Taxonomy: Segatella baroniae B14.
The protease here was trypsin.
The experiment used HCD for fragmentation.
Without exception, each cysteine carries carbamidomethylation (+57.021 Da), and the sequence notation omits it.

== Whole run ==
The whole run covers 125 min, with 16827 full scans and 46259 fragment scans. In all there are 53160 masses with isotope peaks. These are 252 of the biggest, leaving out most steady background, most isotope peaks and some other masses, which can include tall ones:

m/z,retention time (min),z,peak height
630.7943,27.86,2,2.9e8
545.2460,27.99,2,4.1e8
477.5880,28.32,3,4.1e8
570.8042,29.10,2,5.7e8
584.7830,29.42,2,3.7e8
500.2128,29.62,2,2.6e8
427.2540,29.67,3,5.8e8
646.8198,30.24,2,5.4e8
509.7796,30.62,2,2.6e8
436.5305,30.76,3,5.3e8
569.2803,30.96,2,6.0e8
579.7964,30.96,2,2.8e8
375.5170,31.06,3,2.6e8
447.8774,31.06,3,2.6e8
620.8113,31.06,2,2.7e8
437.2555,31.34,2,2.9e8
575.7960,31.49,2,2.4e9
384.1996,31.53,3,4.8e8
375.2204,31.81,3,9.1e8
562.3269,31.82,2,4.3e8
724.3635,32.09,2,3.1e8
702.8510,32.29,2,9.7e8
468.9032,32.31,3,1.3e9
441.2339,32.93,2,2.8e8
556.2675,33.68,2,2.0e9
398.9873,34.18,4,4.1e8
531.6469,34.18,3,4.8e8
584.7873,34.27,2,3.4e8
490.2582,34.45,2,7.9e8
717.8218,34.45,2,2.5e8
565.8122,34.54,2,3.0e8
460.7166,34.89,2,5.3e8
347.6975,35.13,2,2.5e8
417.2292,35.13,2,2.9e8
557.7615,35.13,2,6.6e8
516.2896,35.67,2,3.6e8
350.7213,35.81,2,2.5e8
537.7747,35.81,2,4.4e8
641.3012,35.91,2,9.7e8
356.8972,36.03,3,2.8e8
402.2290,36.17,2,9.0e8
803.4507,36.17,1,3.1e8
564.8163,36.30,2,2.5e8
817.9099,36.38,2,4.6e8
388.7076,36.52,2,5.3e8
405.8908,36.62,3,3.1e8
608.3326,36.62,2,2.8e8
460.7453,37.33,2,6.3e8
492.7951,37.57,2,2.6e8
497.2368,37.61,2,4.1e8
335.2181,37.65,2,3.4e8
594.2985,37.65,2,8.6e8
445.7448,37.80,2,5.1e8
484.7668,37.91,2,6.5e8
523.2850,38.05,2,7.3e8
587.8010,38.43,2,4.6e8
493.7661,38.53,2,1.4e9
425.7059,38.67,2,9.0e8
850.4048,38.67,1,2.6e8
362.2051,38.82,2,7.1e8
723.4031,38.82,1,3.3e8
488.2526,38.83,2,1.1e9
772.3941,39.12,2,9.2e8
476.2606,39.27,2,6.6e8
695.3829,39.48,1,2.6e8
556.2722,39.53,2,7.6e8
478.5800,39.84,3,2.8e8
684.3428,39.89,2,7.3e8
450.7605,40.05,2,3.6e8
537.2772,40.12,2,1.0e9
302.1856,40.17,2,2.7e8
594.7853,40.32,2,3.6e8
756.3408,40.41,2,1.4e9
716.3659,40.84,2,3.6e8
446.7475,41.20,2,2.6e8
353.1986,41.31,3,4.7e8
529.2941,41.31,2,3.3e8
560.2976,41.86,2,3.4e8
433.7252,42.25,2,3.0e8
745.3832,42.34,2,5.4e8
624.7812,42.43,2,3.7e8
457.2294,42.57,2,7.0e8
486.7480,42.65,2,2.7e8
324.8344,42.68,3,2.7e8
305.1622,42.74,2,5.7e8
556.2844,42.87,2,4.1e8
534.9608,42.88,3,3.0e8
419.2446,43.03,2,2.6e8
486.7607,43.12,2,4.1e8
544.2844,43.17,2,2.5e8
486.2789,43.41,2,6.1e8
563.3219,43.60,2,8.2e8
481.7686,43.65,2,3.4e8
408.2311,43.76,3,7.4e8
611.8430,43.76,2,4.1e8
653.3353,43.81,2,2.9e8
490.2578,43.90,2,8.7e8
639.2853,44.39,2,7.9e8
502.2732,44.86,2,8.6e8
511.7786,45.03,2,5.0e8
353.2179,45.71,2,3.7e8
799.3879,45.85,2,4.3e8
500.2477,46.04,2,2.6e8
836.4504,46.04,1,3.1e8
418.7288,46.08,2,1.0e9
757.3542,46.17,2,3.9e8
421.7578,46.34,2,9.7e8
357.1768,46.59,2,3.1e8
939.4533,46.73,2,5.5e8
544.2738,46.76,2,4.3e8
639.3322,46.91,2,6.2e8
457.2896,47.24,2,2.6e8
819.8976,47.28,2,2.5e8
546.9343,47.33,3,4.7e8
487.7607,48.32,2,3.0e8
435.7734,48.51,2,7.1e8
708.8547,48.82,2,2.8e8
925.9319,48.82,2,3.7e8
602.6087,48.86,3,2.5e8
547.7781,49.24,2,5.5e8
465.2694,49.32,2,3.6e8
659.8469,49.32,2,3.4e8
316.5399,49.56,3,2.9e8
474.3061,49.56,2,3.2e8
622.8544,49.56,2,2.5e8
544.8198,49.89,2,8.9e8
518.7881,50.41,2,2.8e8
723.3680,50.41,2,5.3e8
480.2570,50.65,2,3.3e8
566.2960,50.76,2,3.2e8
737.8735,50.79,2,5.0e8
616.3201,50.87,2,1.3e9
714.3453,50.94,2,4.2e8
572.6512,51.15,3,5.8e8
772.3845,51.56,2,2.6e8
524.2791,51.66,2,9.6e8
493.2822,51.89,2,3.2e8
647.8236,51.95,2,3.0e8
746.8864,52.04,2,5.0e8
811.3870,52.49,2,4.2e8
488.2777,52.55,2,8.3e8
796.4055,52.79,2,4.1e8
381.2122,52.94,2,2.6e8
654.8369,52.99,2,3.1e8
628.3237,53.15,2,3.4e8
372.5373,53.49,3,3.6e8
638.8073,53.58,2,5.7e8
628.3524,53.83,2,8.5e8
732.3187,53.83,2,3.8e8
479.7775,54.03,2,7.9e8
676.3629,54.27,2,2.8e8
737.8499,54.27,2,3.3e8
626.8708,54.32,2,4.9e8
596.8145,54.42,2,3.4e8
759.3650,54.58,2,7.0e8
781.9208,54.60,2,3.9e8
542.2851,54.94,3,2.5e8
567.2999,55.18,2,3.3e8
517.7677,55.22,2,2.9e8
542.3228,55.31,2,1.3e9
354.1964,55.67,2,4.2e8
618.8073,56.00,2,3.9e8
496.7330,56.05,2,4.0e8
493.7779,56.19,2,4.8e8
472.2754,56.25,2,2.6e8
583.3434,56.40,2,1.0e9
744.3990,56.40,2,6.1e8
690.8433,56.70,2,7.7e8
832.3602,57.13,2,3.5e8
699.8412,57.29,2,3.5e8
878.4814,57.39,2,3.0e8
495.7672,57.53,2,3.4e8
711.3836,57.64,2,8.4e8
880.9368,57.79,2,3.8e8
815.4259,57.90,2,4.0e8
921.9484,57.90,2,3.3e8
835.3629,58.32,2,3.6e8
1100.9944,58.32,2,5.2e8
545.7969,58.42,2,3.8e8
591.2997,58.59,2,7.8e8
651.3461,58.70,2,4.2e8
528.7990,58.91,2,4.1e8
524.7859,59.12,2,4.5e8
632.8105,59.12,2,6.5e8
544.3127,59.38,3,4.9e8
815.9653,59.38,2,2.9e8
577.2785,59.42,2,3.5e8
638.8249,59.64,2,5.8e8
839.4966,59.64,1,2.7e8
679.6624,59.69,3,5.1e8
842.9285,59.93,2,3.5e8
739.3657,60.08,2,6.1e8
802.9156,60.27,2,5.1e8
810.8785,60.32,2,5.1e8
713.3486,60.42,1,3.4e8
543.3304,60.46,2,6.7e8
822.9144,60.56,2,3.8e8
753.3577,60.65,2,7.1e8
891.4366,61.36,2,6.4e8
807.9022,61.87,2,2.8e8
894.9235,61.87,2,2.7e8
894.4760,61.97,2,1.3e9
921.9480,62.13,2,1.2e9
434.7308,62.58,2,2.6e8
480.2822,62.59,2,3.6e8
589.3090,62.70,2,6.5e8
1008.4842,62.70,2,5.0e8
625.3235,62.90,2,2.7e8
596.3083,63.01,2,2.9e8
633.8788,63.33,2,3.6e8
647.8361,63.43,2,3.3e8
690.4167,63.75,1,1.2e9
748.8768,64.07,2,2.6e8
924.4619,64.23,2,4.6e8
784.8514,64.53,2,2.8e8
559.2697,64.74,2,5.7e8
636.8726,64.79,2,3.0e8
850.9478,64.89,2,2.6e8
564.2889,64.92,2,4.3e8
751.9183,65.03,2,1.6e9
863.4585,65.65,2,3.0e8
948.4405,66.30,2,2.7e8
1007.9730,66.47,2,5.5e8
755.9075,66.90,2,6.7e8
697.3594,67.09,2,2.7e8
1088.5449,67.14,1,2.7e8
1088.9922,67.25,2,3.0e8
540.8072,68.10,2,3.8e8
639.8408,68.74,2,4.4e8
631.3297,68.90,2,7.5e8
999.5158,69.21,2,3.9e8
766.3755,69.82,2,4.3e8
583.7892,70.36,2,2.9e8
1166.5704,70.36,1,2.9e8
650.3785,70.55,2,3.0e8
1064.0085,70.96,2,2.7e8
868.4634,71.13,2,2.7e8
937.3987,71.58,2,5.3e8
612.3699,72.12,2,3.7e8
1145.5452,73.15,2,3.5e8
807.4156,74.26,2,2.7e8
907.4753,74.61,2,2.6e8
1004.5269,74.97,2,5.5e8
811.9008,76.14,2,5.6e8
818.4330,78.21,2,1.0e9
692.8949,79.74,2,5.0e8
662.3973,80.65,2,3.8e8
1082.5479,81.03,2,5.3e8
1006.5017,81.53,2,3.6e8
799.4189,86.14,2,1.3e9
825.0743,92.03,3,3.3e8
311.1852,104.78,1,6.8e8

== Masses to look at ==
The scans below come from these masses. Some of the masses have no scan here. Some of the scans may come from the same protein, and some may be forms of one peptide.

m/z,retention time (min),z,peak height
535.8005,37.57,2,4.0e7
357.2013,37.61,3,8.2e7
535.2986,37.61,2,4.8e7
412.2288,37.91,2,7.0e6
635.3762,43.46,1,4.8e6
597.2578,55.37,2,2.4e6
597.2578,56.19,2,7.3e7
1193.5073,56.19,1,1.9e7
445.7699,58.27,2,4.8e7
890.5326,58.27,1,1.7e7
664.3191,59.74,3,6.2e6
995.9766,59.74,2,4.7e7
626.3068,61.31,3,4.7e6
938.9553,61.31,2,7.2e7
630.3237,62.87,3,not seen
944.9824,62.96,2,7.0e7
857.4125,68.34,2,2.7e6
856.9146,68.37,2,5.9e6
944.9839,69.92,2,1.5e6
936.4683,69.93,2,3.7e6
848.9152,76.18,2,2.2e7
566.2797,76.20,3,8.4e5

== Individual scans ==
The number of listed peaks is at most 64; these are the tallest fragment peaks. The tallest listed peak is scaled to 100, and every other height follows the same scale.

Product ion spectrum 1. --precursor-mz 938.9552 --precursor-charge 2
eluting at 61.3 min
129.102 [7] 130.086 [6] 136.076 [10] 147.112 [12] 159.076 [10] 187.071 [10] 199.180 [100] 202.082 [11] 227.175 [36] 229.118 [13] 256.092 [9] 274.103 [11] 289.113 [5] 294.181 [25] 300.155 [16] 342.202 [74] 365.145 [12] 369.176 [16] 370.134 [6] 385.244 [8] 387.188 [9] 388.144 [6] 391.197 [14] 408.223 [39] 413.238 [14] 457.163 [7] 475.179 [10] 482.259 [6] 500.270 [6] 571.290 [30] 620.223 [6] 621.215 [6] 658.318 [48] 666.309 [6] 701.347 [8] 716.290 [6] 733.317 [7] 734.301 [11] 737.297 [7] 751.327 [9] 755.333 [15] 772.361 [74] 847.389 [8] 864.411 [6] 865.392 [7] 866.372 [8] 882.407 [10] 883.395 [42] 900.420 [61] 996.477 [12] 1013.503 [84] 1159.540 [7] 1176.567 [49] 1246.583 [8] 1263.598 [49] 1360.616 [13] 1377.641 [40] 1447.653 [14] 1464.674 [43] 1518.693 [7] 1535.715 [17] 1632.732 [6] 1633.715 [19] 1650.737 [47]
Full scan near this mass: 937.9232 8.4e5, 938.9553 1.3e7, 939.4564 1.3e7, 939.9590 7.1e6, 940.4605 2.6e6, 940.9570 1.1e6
Proposed sequence: IIDASNSYLQNSYNFK
Conf.: 99%
From: Putative RagB/SusD domain protein (PBR_0605, D8DZJ9, Segatella baroniae)
Peak annotations: y1-18 (129.102); y1-17 (130.086); imm Y (136.076); y1 (147.112); internal AS (159.076); internal DA (187.071); a2 (199.180); internal SN (202.082); b2 (227.175); internal ID (229.118); internal DAS-18 (256.092); internal DAS (274.103); internal SNS (289.113); y2 (294.181); internal IDA (300.155); b3 (342.202); internal NSY (365.145); a4 (385.244); internal IDAS (387.188); internal DASN (388.144); y3-17 (391.197); y3 (408.223); b4 (413.238); b5-18 (482.259); b5 (500.270); y4 (571.290); y5 (658.318); b7 (701.347); y6-17 (755.333); y6 (772.361); b8-17 (847.389); b8 (864.411); y15(2+) (882.407); y7-17 (883.395); y7 (900.420); y8-17 (996.477); y8 (1013.503); y9-17 (1159.540); y9 (1176.567); y10-17 (1246.583); y10 (1263.598); y11-17 (1360.616); y11 (1377.641); y12-17 (1447.653); y12 (1464.674); y13-17 (1518.693); y13 (1535.715); y14-18 (1632.732); y14-17 (1633.715); y14 (1650.737)

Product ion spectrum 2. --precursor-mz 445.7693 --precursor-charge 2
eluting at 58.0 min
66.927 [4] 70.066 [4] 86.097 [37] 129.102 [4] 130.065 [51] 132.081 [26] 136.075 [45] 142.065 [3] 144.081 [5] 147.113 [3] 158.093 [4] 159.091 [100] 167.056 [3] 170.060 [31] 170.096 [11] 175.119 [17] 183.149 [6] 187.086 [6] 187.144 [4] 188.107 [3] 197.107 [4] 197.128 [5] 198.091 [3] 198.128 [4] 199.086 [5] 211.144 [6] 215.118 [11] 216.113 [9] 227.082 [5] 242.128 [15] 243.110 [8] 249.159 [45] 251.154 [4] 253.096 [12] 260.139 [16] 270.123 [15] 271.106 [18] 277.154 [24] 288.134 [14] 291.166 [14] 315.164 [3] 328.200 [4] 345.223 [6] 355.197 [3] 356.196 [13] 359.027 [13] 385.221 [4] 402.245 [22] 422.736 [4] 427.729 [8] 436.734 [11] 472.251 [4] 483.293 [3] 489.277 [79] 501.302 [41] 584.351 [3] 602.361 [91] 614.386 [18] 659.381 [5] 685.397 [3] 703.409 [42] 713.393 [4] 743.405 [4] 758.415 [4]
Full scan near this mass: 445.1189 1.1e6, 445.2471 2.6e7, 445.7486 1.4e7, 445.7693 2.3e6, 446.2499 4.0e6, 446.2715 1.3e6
Proposed sequence: YLIPIGSK
Conf.: 95%
From: Putative RagB/SusD domain protein (PBR_0605, D8DZJ9, Segatella baroniae)
Peak annotations: imm P (70.066); imm L/I (86.097); y1-18 (129.102); imm Y (136.075); y1 (147.113); a2 (249.159); y5(2+) (251.154); b2 (277.154); y3 (291.166); internal PIGS (355.197); y5-18 (483.293); y5 (501.302); y6 (614.386)
Probable second peptide in the scan: WTLSGGLR, charge 2, m/z 445.25; its peaks: y1 (175.119); b2 (288.134); y3 (345.223); y4 (402.245); y5 (489.277); y6 (602.361); y7 (703.409)

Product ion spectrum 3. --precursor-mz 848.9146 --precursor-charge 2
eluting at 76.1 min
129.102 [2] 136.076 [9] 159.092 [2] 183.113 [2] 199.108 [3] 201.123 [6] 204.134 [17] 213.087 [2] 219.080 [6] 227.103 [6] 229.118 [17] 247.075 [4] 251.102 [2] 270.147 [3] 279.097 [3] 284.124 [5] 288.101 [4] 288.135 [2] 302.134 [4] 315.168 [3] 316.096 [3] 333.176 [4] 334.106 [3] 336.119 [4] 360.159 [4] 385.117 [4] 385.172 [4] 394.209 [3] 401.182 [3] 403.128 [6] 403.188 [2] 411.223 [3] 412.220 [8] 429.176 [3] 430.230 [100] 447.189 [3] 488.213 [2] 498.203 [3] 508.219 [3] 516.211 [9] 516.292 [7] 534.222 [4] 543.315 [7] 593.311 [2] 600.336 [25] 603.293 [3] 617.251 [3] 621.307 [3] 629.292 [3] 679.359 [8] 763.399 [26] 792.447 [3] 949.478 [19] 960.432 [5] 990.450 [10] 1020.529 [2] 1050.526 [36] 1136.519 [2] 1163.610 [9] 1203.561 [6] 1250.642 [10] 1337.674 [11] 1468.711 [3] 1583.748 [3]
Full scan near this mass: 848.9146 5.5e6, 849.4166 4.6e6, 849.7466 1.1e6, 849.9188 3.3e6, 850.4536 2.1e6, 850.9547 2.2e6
Proposed sequence: IDMSSITWYGLPEGK
Conf.: 99%
From: Putative RagB/SusD domain protein (PBR_0605, D8DZJ9, Segatella baroniae)
Peak annotations: y1-18 (129.102); imm Y (136.076); imm W (159.092); internal PE-28 (199.108); a2 (201.123); y2 (204.134); internal MS (219.080); internal PE (227.103); b2 (229.118); internal DM (247.075); internal PEG (284.124); internal TW (288.135); y3-18 (315.168); internal DMS-18 (316.096); y3 (333.176); internal DMS (334.106); b3 (360.159); y4-18 (412.220); b4-18 (429.176); y4 (430.230); b4 (447.189); internal TWYG (508.219); b5-18 (516.211); b5 (534.222); y5 (543.315); y6 (600.336); b6-18 (629.292); y7 (763.399); y8 (949.478); y9 (1050.526); y10 (1163.610); y11 (1250.642); y12 (1337.674); y13 (1468.711); y14 (1583.748)

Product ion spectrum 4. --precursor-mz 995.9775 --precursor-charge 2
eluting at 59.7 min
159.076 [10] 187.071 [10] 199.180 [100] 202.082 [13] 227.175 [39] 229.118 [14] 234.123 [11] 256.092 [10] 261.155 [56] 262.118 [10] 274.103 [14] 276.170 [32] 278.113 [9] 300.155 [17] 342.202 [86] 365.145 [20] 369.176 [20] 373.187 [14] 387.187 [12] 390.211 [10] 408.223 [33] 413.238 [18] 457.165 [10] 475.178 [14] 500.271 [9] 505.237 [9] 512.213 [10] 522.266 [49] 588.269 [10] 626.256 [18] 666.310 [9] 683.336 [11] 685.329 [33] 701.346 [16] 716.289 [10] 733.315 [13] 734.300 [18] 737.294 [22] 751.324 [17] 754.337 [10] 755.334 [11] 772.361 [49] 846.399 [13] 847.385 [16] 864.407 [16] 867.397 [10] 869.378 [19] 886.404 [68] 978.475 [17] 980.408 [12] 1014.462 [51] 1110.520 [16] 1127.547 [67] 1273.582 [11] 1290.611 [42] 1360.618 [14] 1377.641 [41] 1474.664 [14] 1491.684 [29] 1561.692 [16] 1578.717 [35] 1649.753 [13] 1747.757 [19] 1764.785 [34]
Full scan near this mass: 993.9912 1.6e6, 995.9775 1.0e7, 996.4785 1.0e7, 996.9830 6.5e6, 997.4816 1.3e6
Compared with scan 1, the neutral mass is about 114.04 Da heavier. Shared peaks include scan 1's b2, b3, b4, b5, b7 and b8. Shifted by that mass: that scan's y1 to 261.155 (y2 here), y2 to 408.223 (y3 here), y3 to 522.266 (y4 here), y4 to 685.329 (y5 here), y5 to 772.361 (y6 here).
Proposed sequence: IIDASNSYLQNSYNFKN
Conf.: 99%
From: Putative RagB/SusD domain protein (PBR_0605, D8DZJ9, Segatella baroniae)
Peak annotations: internal AS (159.076); internal DA (187.071); a2 (199.180); internal SN (202.082); b2 (227.175); internal ID (229.118); internal NF-28 (234.123); internal DAS-18 (256.092); y2 (261.155); internal NF (262.118); internal DAS (274.103); internal FK (276.170); internal YN (278.113); internal IDA (300.155); b3 (342.202); internal NSY (365.145); internal IDAS (387.187); y3-18 (390.211); y3 (408.223); b4 (413.238); b5 (500.271); y4-17 (505.237); internal SYNF (512.213); y4 (522.266); b7-18 (683.336); y5 (685.329); b7 (701.346); y6-17 (755.334); y6 (772.361); b8-18 (846.399); b8-17 (847.385); b8 (864.407); y7-17 (869.378); y7 (886.404); y8 (1014.462); y9-17 (1110.520); y9 (1127.547); y10-17 (1273.582); y10 (1290.611); y11-17 (1360.618); y11 (1377.641); y12-17 (1474.664); y12 (1491.684); y13-17 (1561.692); y13 (1578.717); y14 (1649.753); y15-17 (1747.757); y15 (1764.785)

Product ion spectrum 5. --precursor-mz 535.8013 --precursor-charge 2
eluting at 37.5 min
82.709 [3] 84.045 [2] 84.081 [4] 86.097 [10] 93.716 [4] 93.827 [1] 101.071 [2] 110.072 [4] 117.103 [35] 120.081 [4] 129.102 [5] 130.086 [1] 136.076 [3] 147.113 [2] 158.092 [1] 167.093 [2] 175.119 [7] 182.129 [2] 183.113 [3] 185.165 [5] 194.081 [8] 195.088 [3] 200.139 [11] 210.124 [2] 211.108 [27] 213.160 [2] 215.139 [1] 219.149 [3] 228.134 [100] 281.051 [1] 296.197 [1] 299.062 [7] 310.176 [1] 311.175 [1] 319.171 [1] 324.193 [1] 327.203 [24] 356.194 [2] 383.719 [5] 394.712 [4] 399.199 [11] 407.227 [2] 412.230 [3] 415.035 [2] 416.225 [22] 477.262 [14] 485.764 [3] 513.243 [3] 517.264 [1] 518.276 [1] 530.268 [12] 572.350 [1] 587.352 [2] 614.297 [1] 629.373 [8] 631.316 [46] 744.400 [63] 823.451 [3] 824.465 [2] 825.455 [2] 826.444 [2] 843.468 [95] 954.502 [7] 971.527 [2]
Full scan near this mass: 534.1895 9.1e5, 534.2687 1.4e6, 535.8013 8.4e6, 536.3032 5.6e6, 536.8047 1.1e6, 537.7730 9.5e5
Proposed sequence: VFGHGAVINR selected as M+1
Conf.: 85%
From: Putative RagB/SusD domain protein (PBR_0605, D8DZJ9, Segatella baroniae)
Peak annotations: imm L/I (86.097); imm H (110.072); imm F (120.081); y1-17 (158.092); y1 (175.119); a2 (219.149); y7(2+) (383.719); y8(2+) (412.230); y9(2+) (485.764); y5 (572.350); y6 (629.373); y8 (823.451)

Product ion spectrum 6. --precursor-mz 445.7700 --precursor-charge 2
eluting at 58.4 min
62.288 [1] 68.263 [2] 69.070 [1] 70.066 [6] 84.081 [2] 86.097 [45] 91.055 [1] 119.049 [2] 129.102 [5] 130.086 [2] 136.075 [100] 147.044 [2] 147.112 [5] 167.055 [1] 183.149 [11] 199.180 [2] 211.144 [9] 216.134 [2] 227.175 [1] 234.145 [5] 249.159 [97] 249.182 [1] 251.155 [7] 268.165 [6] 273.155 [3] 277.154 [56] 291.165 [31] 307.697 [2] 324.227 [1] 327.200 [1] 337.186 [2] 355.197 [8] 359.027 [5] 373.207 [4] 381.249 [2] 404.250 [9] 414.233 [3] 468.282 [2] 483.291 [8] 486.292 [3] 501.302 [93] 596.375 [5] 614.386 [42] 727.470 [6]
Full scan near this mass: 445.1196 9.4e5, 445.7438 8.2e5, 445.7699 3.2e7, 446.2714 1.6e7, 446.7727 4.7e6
The same precursor as scan 2 and at about the same time. The peaks in common include that scan's b2, y1, y3, y5, y5(2+) and y6.
Proposed sequence: YLIPIGSK
Conf.: 99%
From: Putative RagB/SusD domain protein (PBR_0605, D8DZJ9, Segatella baroniae)
Peak annotations: imm P (70.066); imm K-17 (84.081); imm L/I (86.097); y1-18 (129.102); y1-17 (130.086); imm Y (136.075); y1 (147.112); internal IP-28 (183.149); internal LI-28 (199.180); internal IP (211.144); y2-18 (216.134); internal LI (227.175); y2 (234.145); a2 (249.159); y5(2+) (251.155); internal PIG (268.165); y3-18 (273.155); b2 (277.154); y3 (291.165); y6(2+) (307.697); internal LIP (324.227); internal PIGS (355.197); internal IPIG (381.249); y4 (404.250); y5-18 (483.291); y5 (501.302); y6-18 (596.375); y6 (614.386); y7 (727.470)

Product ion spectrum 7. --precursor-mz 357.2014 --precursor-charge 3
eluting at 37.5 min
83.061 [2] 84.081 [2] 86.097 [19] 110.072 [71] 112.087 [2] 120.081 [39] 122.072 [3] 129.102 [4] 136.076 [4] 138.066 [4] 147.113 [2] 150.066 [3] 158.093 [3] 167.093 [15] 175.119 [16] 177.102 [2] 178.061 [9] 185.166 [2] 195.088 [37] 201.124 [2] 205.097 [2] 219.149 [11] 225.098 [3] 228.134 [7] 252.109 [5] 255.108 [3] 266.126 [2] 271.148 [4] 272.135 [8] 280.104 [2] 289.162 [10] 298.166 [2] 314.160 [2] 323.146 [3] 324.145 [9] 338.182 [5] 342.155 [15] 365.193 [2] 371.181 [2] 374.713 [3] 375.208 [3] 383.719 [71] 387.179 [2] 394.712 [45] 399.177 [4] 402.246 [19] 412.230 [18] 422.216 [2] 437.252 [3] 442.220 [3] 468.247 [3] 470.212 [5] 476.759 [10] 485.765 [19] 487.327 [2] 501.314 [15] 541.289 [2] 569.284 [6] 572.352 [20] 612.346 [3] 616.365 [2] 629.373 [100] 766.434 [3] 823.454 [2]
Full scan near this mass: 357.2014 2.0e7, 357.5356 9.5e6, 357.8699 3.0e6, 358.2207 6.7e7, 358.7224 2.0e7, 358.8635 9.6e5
Proposed sequence: VFGHGAVINR
Conf.: 99%
From: Putative RagB/SusD domain protein (PBR_0605, D8DZJ9, Segatella baroniae)
Peak annotations: imm L/I (86.097); imm H (110.072); imm R-17 (112.087); imm F (120.081); y1-17 (158.093); internal GH-28 (167.093); y1 (175.119); internal FG-28 (177.102); internal GH (195.088); internal FG (205.097); a2 (219.149); internal IN (228.134); internal GHG (252.109); internal HGA (266.126); y2-17 (272.135); y2 (289.162); internal GHGA (323.146); internal FGH (342.155); internal HGAV (365.193); y7-17(2+) (375.208); y7(2+) (383.719); internal FGHG (399.177); y3 (402.246); y8(2+) (412.230); y9(2+) (485.765); y4 (501.314); a6 (541.289); b6 (569.284); y5 (572.352); y6-17 (612.346); y6 (629.373); y7 (766.434); y8 (823.454)

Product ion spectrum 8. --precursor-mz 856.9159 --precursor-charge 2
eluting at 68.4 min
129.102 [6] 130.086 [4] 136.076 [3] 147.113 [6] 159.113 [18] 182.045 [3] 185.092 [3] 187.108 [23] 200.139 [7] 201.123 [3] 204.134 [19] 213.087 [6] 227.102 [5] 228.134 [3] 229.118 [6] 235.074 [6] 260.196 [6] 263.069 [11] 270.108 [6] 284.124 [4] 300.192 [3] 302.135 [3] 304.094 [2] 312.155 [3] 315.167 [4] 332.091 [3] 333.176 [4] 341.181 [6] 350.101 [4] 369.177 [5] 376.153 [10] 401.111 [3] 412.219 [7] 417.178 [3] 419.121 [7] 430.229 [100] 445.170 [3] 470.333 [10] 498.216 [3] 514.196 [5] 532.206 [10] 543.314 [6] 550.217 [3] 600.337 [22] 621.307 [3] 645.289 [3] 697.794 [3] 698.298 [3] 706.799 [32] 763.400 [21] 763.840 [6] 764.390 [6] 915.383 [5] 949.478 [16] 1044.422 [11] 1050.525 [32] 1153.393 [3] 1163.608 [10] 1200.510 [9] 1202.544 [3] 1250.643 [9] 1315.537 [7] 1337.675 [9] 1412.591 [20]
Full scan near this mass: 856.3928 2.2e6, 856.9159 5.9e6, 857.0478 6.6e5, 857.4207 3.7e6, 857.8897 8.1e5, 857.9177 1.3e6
Against scan 3, this peptide measures about 16.00 Da heavier. Recurring here: that scan's y5, y6, y7, y8, y9, y10, y11 and y12. Shifted by that mass: scan 3's b3 to 376.153, b5 to 550.217.
Proposed sequence: IDM(ox)SSITWYGLPEGK
Conf.: 99%
From: Putative RagB/SusD domain protein (PBR_0605, D8DZJ9, Segatella baroniae)
Peak annotations: y1-18 (129.102); y1-17 (130.086); imm Y (136.076); y1 (147.113); y2-17 (187.108); a2 (201.123); y2 (204.134); internal PE (227.102); b2 (229.118); internal M(ox)S (235.074); internal DM(ox) (263.069); internal PEG (284.124); b3-64 (312.155); y3-18 (315.167); internal DM(ox)S-18 (332.091); y3 (333.176); internal DM(ox)S (350.101); b3 (376.153); y4-18 (412.219); y4 (430.229); b4-18 (445.170); b5-18 (532.206); y5 (543.314); b5 (550.217); y6 (600.337); b6-18 (645.289); y7 (763.400); y8 (949.478); y9 (1050.525); y10 (1163.608); y11 (1250.643); y12 (1337.675)

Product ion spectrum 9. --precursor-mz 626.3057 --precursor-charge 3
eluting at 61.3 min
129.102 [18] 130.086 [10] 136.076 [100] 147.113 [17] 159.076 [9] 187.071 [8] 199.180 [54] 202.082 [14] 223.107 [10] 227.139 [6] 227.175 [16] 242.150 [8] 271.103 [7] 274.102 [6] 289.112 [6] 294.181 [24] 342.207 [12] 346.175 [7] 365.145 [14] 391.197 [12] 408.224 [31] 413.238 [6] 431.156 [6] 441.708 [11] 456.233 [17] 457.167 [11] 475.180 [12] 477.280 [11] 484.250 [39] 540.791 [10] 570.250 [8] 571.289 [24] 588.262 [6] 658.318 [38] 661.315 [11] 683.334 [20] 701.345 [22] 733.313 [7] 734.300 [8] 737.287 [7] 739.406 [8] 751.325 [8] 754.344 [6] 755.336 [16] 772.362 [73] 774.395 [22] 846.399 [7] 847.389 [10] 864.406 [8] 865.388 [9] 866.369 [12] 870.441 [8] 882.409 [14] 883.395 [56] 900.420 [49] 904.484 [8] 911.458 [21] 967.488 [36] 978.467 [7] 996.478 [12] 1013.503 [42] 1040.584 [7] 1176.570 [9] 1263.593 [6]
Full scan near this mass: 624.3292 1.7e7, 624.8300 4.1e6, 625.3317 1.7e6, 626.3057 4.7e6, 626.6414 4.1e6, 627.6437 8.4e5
The same neutral mass as scan 1, at another charge and at about the same time. Shared peaks include scan 1's y4, y5, y6, y7, y8, y9, y10 and y15(2+).
Proposed sequence: IIDASNSYLQNSYNFK
Conf.: 99%
From: Putative RagB/SusD domain protein (PBR_0605, D8DZJ9, Segatella baroniae)
Peak annotations: y1-18 (129.102); y1-17 (130.086); imm Y (136.076); y1 (147.113); internal AS (159.076); internal DA (187.071); a2 (199.180); internal SN (202.082); b2 (227.175); internal LQ (242.150); internal SNS-18 (271.103); internal DAS (274.102); internal SNS (289.112); y2 (294.181); internal NSY (365.145); y3-17 (391.197); y3 (408.224); b4 (413.238); y7-18(2+) (441.708); y4 (571.289); y5 (658.318); b7-18 (683.334); b7 (701.345); y6-18 (754.344); y6-17 (755.336); y6 (772.362); b8-18 (846.399); b8-17 (847.389); b8 (864.406); y15(2+) (882.409); y7-17 (883.395); y7 (900.420); y8-17 (996.478); y8 (1013.503); y9 (1176.570); y10 (1263.593)

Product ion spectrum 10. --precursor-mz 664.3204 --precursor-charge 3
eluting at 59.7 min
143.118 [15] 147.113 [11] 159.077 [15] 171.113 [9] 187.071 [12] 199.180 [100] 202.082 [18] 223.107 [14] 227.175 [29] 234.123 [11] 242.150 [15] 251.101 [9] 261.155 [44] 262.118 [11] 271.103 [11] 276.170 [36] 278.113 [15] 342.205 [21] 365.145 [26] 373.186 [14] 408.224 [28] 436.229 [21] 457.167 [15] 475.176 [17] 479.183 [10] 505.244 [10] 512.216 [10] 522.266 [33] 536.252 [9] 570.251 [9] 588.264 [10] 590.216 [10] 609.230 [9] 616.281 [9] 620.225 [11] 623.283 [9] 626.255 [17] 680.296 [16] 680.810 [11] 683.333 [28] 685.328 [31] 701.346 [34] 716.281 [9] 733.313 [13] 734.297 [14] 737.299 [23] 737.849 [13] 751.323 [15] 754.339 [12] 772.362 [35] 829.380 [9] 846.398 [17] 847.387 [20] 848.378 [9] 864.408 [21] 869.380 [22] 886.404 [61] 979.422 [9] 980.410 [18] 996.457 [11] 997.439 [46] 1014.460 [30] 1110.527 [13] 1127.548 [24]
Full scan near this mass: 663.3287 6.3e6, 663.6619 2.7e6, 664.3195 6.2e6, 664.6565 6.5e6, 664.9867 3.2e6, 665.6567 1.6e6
Same neutral mass as scan 4, at another charge and at about the same time. Shared peaks include that scan's y2, y3, y4, y5, y6, y7, y8 and y9.
Proposed sequence: IIDASNSYLQNSYNFKN
Conf.: 99%
From: Putative RagB/SusD domain protein (PBR_0605, D8DZJ9, Segatella baroniae)
Peak annotations: internal AS (159.077); internal DA (187.071); a2 (199.180); internal SN (202.082); internal SY-28 (223.107); b2 (227.175); internal NF-28 (234.123); internal LQ (242.150); internal SY (251.101); y2 (261.155); internal NF (262.118); internal FK (276.170); internal YN (278.113); b3 (342.205); internal NSY (365.145); y3 (408.224); y4-17 (505.244); internal SYNF (512.216); y4 (522.266); y11-17(2+) (680.810); b7-18 (683.333); y5 (685.328); b7 (701.346); y6 (772.362); b8-18 (846.398); b8-17 (847.387); b8 (864.408); y7-17 (869.380); y7 (886.404); y8-18 (996.457); y8-17 (997.439); y8 (1014.460); y9-17 (1110.527); y9 (1127.548)

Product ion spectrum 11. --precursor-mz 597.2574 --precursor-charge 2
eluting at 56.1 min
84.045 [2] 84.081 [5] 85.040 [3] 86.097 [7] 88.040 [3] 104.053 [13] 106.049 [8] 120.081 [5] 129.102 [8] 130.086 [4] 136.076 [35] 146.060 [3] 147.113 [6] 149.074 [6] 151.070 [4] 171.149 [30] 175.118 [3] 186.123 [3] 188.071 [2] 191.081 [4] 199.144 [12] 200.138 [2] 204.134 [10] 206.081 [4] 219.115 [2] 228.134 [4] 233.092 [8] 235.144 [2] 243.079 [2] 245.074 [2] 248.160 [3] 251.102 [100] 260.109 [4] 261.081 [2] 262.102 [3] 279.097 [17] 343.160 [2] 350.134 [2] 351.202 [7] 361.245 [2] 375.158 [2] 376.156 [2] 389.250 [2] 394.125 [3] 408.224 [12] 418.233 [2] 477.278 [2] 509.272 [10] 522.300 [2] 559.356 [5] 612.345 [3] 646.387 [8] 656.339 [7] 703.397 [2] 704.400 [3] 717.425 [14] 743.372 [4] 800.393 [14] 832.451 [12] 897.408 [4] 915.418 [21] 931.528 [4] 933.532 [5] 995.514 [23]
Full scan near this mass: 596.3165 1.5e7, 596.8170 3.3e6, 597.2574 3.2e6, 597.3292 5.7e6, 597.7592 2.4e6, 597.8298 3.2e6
Proposed sequence: DYDGSFTGFGK
Conf.: 99%
From: Putative RagB/SusD domain protein (PBR_0605, D8DZJ9, Segatella baroniae)
Peak annotations: imm K-17 (84.081); a1 (88.040); imm F (120.081); y1-18 (129.102); y1-17 (130.086); imm Y (136.076); y1 (147.113); y2-18 (186.123); y2 (204.134); a2 (251.102); b2 (279.097); y3 (351.202); b3 (394.125); y4 (408.224); y5 (509.272); y6 (656.339); y7 (743.372); y8 (800.393); y9-18 (897.408); y9 (915.418)

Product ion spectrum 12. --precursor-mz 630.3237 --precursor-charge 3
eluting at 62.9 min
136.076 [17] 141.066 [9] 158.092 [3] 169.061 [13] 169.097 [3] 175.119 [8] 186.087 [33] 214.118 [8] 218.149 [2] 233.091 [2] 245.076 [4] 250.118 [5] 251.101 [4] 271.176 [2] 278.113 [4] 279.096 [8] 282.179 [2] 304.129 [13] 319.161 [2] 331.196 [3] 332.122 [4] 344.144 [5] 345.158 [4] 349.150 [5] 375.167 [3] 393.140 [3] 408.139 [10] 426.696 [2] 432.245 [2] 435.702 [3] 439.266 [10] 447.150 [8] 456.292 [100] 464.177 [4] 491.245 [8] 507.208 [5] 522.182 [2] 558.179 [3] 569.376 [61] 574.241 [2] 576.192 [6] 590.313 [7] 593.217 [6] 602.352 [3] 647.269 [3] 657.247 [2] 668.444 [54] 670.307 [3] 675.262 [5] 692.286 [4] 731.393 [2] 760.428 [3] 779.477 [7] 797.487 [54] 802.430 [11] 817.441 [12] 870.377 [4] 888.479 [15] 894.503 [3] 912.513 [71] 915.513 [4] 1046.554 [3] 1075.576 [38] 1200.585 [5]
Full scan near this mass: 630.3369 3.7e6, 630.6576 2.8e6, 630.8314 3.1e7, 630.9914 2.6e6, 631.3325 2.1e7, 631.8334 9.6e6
Proposed sequence: QTETNLNSIAGGLVGTDAK
Conf.: 90%
From: Putative RagB/SusD domain protein (PBR_0605, D8DZJ9, Segatella baroniae)
Peak annotations: y2 (218.149); y5 (491.245); b5 (574.241); y6 (590.313); b6-17 (670.307); y8 (760.428); y9 (817.441); y10 (888.479)
Probable second peptide in the scan: ANYDEVIPALR, charge 2, m/z 630.83; its peaks: y1 (175.119); b2 (186.087); b3 (349.150); y4 (456.292); b4 (464.177); y5 (569.376); b5 (593.217); y6 (668.444); b6 (692.286); y7 (797.487); y8 (912.513); y9 (1075.576)

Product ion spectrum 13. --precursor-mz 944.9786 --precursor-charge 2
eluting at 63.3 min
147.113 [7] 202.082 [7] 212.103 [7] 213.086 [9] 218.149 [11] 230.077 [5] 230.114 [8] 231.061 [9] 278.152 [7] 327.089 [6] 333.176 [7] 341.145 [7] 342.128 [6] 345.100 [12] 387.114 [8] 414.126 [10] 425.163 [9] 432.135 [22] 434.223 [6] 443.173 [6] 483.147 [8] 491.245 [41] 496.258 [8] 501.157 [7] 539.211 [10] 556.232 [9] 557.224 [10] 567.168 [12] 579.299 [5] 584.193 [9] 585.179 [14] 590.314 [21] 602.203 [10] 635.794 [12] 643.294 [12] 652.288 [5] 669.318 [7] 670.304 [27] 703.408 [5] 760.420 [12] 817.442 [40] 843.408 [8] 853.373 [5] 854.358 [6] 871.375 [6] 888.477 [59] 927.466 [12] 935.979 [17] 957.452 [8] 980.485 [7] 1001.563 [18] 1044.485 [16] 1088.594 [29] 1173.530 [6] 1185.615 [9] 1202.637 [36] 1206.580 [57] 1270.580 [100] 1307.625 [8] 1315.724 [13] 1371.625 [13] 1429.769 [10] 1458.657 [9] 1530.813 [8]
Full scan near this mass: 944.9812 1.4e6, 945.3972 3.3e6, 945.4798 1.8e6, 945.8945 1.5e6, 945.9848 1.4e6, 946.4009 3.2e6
The same neutral mass as scan 12, at another charge and at about the same time. The peaks in common include scan 12's y2, y5, y6, y8, y9 and y10.
Proposed sequence: QTETNLNSIAGGLVGTDAK
Conf.: 99%
From: Putative RagB/SusD domain protein (PBR_0605, D8DZJ9, Segatella baroniae)
Peak annotations: y1 (147.113); internal NS (202.082); b2-18 (212.103); b2-17 (213.086); y2 (218.149); b2 (230.114); y3 (333.176); b3-18 (341.145); b3-17 (342.128); y4 (434.223); b4-17 (443.173); y5 (491.245); b5-18 (556.232); b5-17 (557.224); y6 (590.314); b6-18 (669.318); b6-17 (670.304); y8 (760.420); y9 (817.442); b8-17 (871.375); y10 (888.477); prec-18(2+) (935.979); y11 (1001.563); y12 (1088.594); y13-17 (1185.615); y13 (1202.637); y14 (1315.724); y15 (1429.769); y16 (1530.813)
Probable second peptide in the scan: DDNSSTPESNSLM(ox)AFMK, charge 2, m/z 945.40; its peaks: b2 (231.061); y2 (278.152); b4 (432.135); y4 (496.258); y5 (643.294); y7 (843.408); y8 (957.452); y9 (1044.485); y10 (1173.530); y11 (1270.580); y12 (1371.625); y13 (1458.657)

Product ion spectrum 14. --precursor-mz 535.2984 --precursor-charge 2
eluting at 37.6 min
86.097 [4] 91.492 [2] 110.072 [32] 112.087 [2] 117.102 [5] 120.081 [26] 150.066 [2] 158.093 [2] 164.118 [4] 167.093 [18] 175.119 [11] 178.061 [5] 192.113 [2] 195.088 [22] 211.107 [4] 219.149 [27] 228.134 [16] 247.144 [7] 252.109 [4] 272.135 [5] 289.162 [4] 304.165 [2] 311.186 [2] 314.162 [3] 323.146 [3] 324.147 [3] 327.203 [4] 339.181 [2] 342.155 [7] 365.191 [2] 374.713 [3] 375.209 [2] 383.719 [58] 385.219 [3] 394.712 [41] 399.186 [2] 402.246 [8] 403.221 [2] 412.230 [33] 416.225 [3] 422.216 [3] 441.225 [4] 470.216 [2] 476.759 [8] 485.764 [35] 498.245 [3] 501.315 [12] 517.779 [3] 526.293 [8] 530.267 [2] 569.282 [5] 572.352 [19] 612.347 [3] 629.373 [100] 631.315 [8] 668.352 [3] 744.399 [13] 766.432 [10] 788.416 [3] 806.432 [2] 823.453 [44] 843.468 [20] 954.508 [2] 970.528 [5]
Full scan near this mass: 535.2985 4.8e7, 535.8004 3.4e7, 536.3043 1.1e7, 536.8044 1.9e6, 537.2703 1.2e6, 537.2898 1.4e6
Same neutral mass as scan 7, in a different charge state and at about the same time. Recurring here: that scan's y4, y5, y6, y7, y7(2+), y8, y8(2+) and y9(2+).
Proposed sequence: VFGHGAVINR
Conf.: 99%
From: Putative RagB/SusD domain protein (PBR_0605, D8DZJ9, Segatella baroniae)
Peak annotations: imm L/I (86.097); imm H (110.072); imm R-17 (112.087); imm F (120.081); y1-17 (158.093); internal GH-28 (167.093); y1 (175.119); internal GH (195.088); a2 (219.149); internal IN (228.134); b2 (247.144); internal GHG (252.109); y2-17 (272.135); y2 (289.162); b3 (304.165); internal GHGA (323.146); internal VIN (327.203); internal FGH (342.155); internal HGAV (365.191); y7-17(2+) (375.209); y7(2+) (383.719); y3-17 (385.219); y3 (402.246); y8(2+) (412.230); b4 (441.225); y9(2+) (485.764); b5 (498.245); y4 (501.315); prec-18(2+) (526.293); b6 (569.282); y5 (572.352); y6-17 (612.347); y6 (629.373); b7 (668.352); y7 (766.432); y8-17 (806.432); y8 (823.453); y9 (970.528)

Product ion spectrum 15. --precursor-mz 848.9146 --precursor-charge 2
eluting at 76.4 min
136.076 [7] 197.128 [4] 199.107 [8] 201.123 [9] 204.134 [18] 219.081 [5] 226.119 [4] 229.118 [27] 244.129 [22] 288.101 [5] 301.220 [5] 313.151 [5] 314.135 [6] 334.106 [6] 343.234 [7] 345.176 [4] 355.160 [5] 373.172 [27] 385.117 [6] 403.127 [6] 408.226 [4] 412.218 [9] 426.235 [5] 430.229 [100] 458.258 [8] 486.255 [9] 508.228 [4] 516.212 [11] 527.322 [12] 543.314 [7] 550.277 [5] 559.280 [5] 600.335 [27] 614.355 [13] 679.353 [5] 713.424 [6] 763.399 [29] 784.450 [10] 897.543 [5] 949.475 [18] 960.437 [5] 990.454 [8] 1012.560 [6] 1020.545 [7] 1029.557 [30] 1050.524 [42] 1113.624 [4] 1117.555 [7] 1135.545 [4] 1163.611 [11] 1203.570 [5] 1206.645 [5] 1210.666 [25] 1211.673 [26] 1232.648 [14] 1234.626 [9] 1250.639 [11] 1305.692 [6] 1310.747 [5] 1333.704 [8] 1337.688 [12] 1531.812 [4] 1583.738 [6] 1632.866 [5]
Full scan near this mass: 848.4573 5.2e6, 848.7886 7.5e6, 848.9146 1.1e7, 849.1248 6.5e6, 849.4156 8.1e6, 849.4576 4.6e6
Same precursor as scan 3 and at about the same time. Shared peaks include scan 3's y5, y6, y7, y8, y9, y10, y11 and y14.
Proposed sequence: IDMSSITWYGLPEGK
Conf.: 99%
From: Putative RagB/SusD domain protein (PBR_0605, D8DZJ9, Segatella baroniae)
Peak annotations: imm Y (136.076); a2 (201.123); y2 (204.134); internal MS (219.081); b2 (229.118); internal DMS (334.106); y4-18 (412.218); y4 (430.229); b5-18 (516.212); y5 (543.314); y6 (600.335); y7 (763.399); y8 (949.475); y9 (1050.524); y10 (1163.611); y11 (1250.639); y14 (1583.738)

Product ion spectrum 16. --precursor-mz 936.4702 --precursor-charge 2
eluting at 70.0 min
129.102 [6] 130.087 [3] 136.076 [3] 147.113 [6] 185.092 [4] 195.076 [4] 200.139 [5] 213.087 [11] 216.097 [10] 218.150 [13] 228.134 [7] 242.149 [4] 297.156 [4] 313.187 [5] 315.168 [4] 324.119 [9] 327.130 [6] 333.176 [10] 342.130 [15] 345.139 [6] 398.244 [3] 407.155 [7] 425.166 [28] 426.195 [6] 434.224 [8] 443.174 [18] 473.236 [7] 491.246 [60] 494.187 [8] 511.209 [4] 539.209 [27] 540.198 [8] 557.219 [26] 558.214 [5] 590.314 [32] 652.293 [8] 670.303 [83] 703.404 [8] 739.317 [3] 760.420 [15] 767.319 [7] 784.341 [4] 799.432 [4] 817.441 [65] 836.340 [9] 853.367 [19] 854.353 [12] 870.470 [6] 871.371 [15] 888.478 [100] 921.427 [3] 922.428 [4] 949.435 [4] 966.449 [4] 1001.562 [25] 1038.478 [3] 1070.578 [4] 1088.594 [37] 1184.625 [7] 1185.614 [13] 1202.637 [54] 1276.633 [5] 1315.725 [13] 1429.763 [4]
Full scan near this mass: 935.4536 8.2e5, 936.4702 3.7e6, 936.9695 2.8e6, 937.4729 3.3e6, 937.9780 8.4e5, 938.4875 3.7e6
Against scan 13, the neutral mass is about 17.02 Da lighter. The peaks in common include scan 13's y8, y9, y10, y11, y12, y13, y14 and y15.
Proposed sequence: (pyro)-QTETNLNSIAGGLVGTDAK
Conf.: 99%
From: Putative RagB/SusD domain protein (PBR_0605, D8DZJ9, Segatella baroniae)
Peak annotations: y1-18 (129.102); y1-17 (130.087); y1 (147.113); a2 (185.092); b2-18 (195.076); y2-18 (200.139); b2 (213.087); internal TN (216.097); y2 (218.150); internal NL (228.134); internal IAG (242.149); y3-18 (315.168); b3-18 (324.119); internal ETN-18 (327.130); y3 (333.176); b3 (342.130); internal ETN (345.139); b4-18 (425.166); y4 (434.224); b4 (443.174); y5-18 (473.236); y5 (491.246); b5-18 (539.209); b5-17 (540.198); b5 (557.219); y6 (590.314); b6-18 (652.293); b6 (670.303); y7 (703.404); y8 (760.420); b7-17 (767.319); b7 (784.341); y9-18 (799.432); y9 (817.441); b8-18 (853.367); b8-17 (854.353); y10-18 (870.470); b8 (871.371); y10 (888.478); b9-18 (966.449); y11 (1001.562); b10-17 (1038.478); y12-18 (1070.578); y12 (1088.594); y13-18 (1184.625); y13-17 (1185.614); y13 (1202.637); y14 (1315.725); y15 (1429.763)

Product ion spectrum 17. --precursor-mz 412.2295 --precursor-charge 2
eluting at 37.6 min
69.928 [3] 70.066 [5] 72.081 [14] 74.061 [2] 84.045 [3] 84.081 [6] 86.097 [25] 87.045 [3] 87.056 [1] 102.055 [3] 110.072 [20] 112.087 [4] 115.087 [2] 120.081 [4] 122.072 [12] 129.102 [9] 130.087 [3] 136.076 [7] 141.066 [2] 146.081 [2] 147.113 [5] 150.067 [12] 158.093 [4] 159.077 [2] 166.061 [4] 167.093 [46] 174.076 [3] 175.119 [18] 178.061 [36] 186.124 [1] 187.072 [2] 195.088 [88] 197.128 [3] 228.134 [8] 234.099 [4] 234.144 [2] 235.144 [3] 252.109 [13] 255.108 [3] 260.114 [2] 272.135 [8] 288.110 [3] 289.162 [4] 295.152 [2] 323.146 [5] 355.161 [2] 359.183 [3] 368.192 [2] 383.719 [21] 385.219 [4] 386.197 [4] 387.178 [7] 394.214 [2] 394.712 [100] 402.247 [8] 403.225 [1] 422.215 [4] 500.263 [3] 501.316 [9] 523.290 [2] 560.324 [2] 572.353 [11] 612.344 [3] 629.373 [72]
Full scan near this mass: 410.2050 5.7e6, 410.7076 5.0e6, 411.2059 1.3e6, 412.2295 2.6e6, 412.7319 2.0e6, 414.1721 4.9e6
Against scan 14, this peptide measures about 246.14 Da lighter. Shared peaks include that scan's y1, y2, y3, y4, y5, y6 and y7(2+). Shifted by that mass: scan 14's b4 to 195.088 (b2 here), b5 to 252.109 (b3 here), b6 to 323.146 (b4 here), b7 to 422.215 (b5 here).
Proposed sequence: GHGAVINR
Conf.: 99%
From: Putative RagB/SusD domain protein (PBR_0605, D8DZJ9, Segatella baroniae)
Peak annotations: imm V (72.081); imm L/I (86.097); imm N (87.056); imm H (110.072); imm R-17 (112.087); y1-17 (158.093); a2 (167.093); y1 (175.119); b2 (195.088); internal IN (228.134); b3-18 (234.099); b3 (252.109); y2-17 (272.135); y2 (289.162); a4 (295.152); b4 (323.146); y7(2+) (383.719); y3-17 (385.219); y3 (402.247); prec-18(2+) (403.225); b5 (422.215); y4 (501.316); y5 (572.353); y6-17 (612.344); y6 (629.373)

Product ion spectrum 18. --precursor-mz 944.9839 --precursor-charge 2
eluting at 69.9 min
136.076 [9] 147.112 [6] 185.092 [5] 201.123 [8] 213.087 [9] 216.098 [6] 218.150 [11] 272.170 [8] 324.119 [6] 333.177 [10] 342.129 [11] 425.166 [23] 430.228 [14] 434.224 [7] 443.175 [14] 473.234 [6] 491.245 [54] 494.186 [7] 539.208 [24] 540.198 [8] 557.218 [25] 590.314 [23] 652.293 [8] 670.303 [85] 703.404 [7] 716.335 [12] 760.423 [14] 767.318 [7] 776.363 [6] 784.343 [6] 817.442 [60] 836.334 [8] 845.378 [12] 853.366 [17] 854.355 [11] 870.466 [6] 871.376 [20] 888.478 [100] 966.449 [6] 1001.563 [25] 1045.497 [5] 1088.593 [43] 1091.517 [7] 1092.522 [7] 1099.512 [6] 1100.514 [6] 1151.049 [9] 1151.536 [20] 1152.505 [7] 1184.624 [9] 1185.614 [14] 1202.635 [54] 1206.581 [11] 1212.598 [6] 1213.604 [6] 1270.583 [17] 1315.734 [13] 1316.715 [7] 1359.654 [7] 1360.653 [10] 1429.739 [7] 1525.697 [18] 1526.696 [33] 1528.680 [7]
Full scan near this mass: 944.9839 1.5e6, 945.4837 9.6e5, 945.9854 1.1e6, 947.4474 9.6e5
Same neutral mass as scan 12, in a different charge state, but 7 min later. Shared peaks include scan 12's y2, y5, y6, y8, y9 and y10.
Proposed sequence: QTETNLNSIAGGLVGTDAK
Conf.: 99%
From: Putative RagB/SusD domain protein (PBR_0605, D8DZJ9, Segatella baroniae)
Peak annotations: y1 (147.112); y2-17 (201.123); b2-17 (213.087); internal TN (216.098); y2 (218.150); y3 (333.177); b3-17 (342.129); y4 (434.224); b4-17 (443.175); y5-18 (473.234); y5 (491.245); b5-17 (557.218); y6 (590.314); b6-17 (670.303); y7 (703.404); y8 (760.423); b7-17 (784.343); y9 (817.442); y10-18 (870.466); b8-17 (871.376); y10 (888.478); y11 (1001.563); y12 (1088.593); y13-18 (1184.624); y13-17 (1185.614); y13 (1202.635)

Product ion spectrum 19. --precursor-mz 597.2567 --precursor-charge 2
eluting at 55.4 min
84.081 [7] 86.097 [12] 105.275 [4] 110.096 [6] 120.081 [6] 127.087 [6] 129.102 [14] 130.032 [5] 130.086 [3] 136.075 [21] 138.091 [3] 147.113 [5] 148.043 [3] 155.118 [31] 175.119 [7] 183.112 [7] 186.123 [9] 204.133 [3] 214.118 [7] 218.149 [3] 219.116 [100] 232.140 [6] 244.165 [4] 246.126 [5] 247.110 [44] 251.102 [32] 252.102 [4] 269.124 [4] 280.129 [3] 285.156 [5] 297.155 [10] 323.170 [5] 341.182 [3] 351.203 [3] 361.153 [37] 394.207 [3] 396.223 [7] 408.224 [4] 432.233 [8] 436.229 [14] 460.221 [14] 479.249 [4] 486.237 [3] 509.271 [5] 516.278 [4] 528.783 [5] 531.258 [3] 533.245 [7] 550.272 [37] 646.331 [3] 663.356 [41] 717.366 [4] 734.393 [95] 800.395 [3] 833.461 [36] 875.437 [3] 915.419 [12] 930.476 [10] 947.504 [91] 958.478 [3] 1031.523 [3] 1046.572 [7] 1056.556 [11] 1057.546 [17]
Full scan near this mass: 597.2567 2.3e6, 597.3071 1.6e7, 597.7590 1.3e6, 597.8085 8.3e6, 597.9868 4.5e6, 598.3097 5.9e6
Same precursor as scan 11. The peaks in common include that scan's y1, y2, y3, y4, y5, y8 and y9.
Proposed sequence: DYDGSFTGFGK
Conf.: 90%
From: Putative RagB/SusD domain protein (PBR_0605, D8DZJ9, Segatella baroniae)
Peak annotations: imm K-17 (84.081); imm F (120.081); y1-18 (129.102); y1-17 (130.086); imm Y (136.075); y1 (147.113); y2-18 (186.123); y2 (204.133); a2 (251.102); y3 (351.203); y4 (408.224); y5 (509.271); y8 (800.395); y9 (915.419)
Probable second peptide in the scan: M(ox)VNVAINGFGR, charge 2, m/z 597.31; its peaks: y1 (175.119); y2 (232.140); b2 (247.110); b3 (361.153); y4 (436.229); b4 (460.221); b5 (531.258); y5 (550.272); y6 (663.356); y7 (734.393); y8 (833.461); y9 (947.504); y10 (1046.572)

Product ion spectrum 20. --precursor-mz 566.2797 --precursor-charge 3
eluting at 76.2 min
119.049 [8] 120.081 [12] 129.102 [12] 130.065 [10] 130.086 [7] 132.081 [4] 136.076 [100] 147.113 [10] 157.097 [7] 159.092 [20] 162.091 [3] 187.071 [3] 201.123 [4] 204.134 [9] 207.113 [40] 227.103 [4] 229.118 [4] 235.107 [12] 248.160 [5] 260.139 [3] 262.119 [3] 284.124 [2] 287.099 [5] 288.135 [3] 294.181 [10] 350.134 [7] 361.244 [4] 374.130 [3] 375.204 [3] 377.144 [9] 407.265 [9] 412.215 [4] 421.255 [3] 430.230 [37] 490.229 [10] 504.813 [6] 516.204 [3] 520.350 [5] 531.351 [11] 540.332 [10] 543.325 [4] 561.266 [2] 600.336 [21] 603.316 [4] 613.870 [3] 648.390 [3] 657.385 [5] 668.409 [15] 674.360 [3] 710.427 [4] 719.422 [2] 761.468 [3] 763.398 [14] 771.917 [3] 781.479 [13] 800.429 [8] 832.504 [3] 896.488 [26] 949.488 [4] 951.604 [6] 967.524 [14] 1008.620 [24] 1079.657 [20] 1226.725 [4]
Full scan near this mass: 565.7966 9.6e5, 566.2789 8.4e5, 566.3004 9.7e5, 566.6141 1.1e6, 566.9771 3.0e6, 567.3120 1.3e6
The same neutral mass as scan 3, in a different charge state and at about the same time. Recurring here: scan 3's b2, y2, y4, y6 and y7.
Proposed sequence: IDMSSITWYGLPEGK
Conf.: 99%
From: Putative RagB/SusD domain protein (PBR_0605, D8DZJ9, Segatella baroniae)
Peak annotations: y1-18 (129.102); y1-17 (130.086); imm Y (136.076); y1 (147.113); imm W (159.092); a2 (201.123); y2 (204.134); b2 (229.118); internal PEG (284.124); y4-18 (412.215); y4 (430.230); y6 (600.336); y7 (763.398)
Probable second peptide in the scan: VGGGDSFAGGLIHGLLTK, charge 3, m/z 566.98; its peaks: b2 (157.097); y2 (248.160); y3 (361.244); y5 (531.351); y6 (668.409); y9 (951.604); y10 (1008.620); y11 (1079.657); y12 (1226.725)

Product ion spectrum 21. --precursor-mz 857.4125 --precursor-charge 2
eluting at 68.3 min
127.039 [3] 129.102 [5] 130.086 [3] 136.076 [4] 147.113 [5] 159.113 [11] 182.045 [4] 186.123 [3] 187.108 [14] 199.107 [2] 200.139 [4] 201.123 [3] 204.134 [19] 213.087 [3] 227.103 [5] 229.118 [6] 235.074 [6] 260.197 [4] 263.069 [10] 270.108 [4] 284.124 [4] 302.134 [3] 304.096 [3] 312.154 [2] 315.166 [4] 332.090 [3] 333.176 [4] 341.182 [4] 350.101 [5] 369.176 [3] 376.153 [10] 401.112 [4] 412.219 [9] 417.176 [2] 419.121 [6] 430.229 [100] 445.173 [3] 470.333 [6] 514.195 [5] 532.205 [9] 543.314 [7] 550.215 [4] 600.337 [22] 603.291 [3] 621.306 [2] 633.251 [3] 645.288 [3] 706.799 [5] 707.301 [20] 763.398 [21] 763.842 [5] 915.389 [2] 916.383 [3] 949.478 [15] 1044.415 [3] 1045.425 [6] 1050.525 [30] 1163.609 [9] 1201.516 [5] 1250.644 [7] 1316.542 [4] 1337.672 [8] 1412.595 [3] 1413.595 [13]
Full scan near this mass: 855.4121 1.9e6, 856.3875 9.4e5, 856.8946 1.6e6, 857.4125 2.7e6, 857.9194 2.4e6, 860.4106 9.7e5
Proposed sequence: IDM(ox)SSITWYGLPEGK selected as M+1
Conf.: 99%
From: Putative RagB/SusD domain protein (PBR_0605, D8DZJ9, Segatella baroniae)
Peak annotations: y1-18 (129.102); y1-17 (130.086); imm Y (136.076); y1 (147.113); y2-18 (186.123); y2-17 (187.108); internal PE-28 (199.107); a2 (201.123); y2 (204.134); internal PE (227.103); b2 (229.118); internal M(ox)S (235.074); internal DM(ox) (263.069); internal PEG (284.124); b3-64 (312.154); y3-18 (315.166); internal DM(ox)S-18 (332.090); y3 (333.176); internal DM(ox)S (350.101); b3 (376.153); y4-18 (412.219); y4 (430.229); b4-18 (445.173); b5-18 (532.205); y5 (543.314); b5 (550.215); y6 (600.337); b6-18 (645.288); y7 (763.398); y8 (949.478); y9 (1050.525); y10 (1163.609); y11 (1250.644); y12 (1337.672)

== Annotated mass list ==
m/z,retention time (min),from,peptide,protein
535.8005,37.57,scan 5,VFGHGAVINR selected as M+1,Putative RagB/SusD domain protein (D8DZJ9)
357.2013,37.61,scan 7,VFGHGAVINR,Putative RagB/SusD domain protein (D8DZJ9)
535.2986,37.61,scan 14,VFGHGAVINR,Putative RagB/SusD domain protein (D8DZJ9)
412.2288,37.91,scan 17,GHGAVINR,Putative RagB/SusD domain protein (D8DZJ9)
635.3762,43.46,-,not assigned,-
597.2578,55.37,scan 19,DYDGSFTGFGK,Putative RagB/SusD domain protein (D8DZJ9)
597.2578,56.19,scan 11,DYDGSFTGFGK,Putative RagB/SusD domain protein (D8DZJ9)
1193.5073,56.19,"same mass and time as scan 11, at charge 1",DYDGSFTGFGK,Putative RagB/SusD domain protein (D8DZJ9)
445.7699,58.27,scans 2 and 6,YLIPIGSK,Putative RagB/SusD domain protein (D8DZJ9)
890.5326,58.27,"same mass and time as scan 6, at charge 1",YLIPIGSK,Putative RagB/SusD domain protein (D8DZJ9)
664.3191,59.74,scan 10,IIDASNSYLQNSYNFKN,Putative RagB/SusD domain protein (D8DZJ9)
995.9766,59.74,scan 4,IIDASNSYLQNSYNFKN,Putative RagB/SusD domain protein (D8DZJ9)
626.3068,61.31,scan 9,IIDASNSYLQNSYNFK,Putative RagB/SusD domain protein (D8DZJ9)
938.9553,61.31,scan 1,IIDASNSYLQNSYNFK,Putative RagB/SusD domain protein (D8DZJ9)
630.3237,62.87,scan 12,QTETNLNSIAGGLVGTDAK,Putative RagB/SusD domain protein (D8DZJ9)
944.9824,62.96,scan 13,QTETNLNSIAGGLVGTDAK,Putative RagB/SusD domain protein (D8DZJ9)
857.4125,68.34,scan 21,IDM(ox)SSITWYGLPEGK selected as M+1,Putative RagB/SusD domain protein (D8DZJ9)
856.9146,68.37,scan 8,IDM(ox)SSITWYGLPEGK,Putative RagB/SusD domain protein (D8DZJ9)
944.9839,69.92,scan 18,QTETNLNSIAGGLVGTDAK,Putative RagB/SusD domain protein (D8DZJ9)
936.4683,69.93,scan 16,(pyro)-QTETNLNSIAGGLVGTDAK,Putative RagB/SusD domain protein (D8DZJ9)
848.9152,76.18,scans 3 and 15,IDMSSITWYGLPEGK,Putative RagB/SusD domain protein (D8DZJ9)
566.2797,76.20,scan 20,IDMSSITWYGLPEGK,Putative RagB/SusD domain protein (D8DZJ9)

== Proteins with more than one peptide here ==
- Scans 1, 2, 3, 4, 5, 6, 7, 8, 9, 10, 11, 12, 13, 14, 15, 16, 17, 18, 19, 20 and 21: 8 peptides of Putative RagB/SusD domain protein (PBR_0605, D8DZJ9, Segatella baroniae). These scans cover residues 580-594, 598-608 and 613-666 of its 666 residues.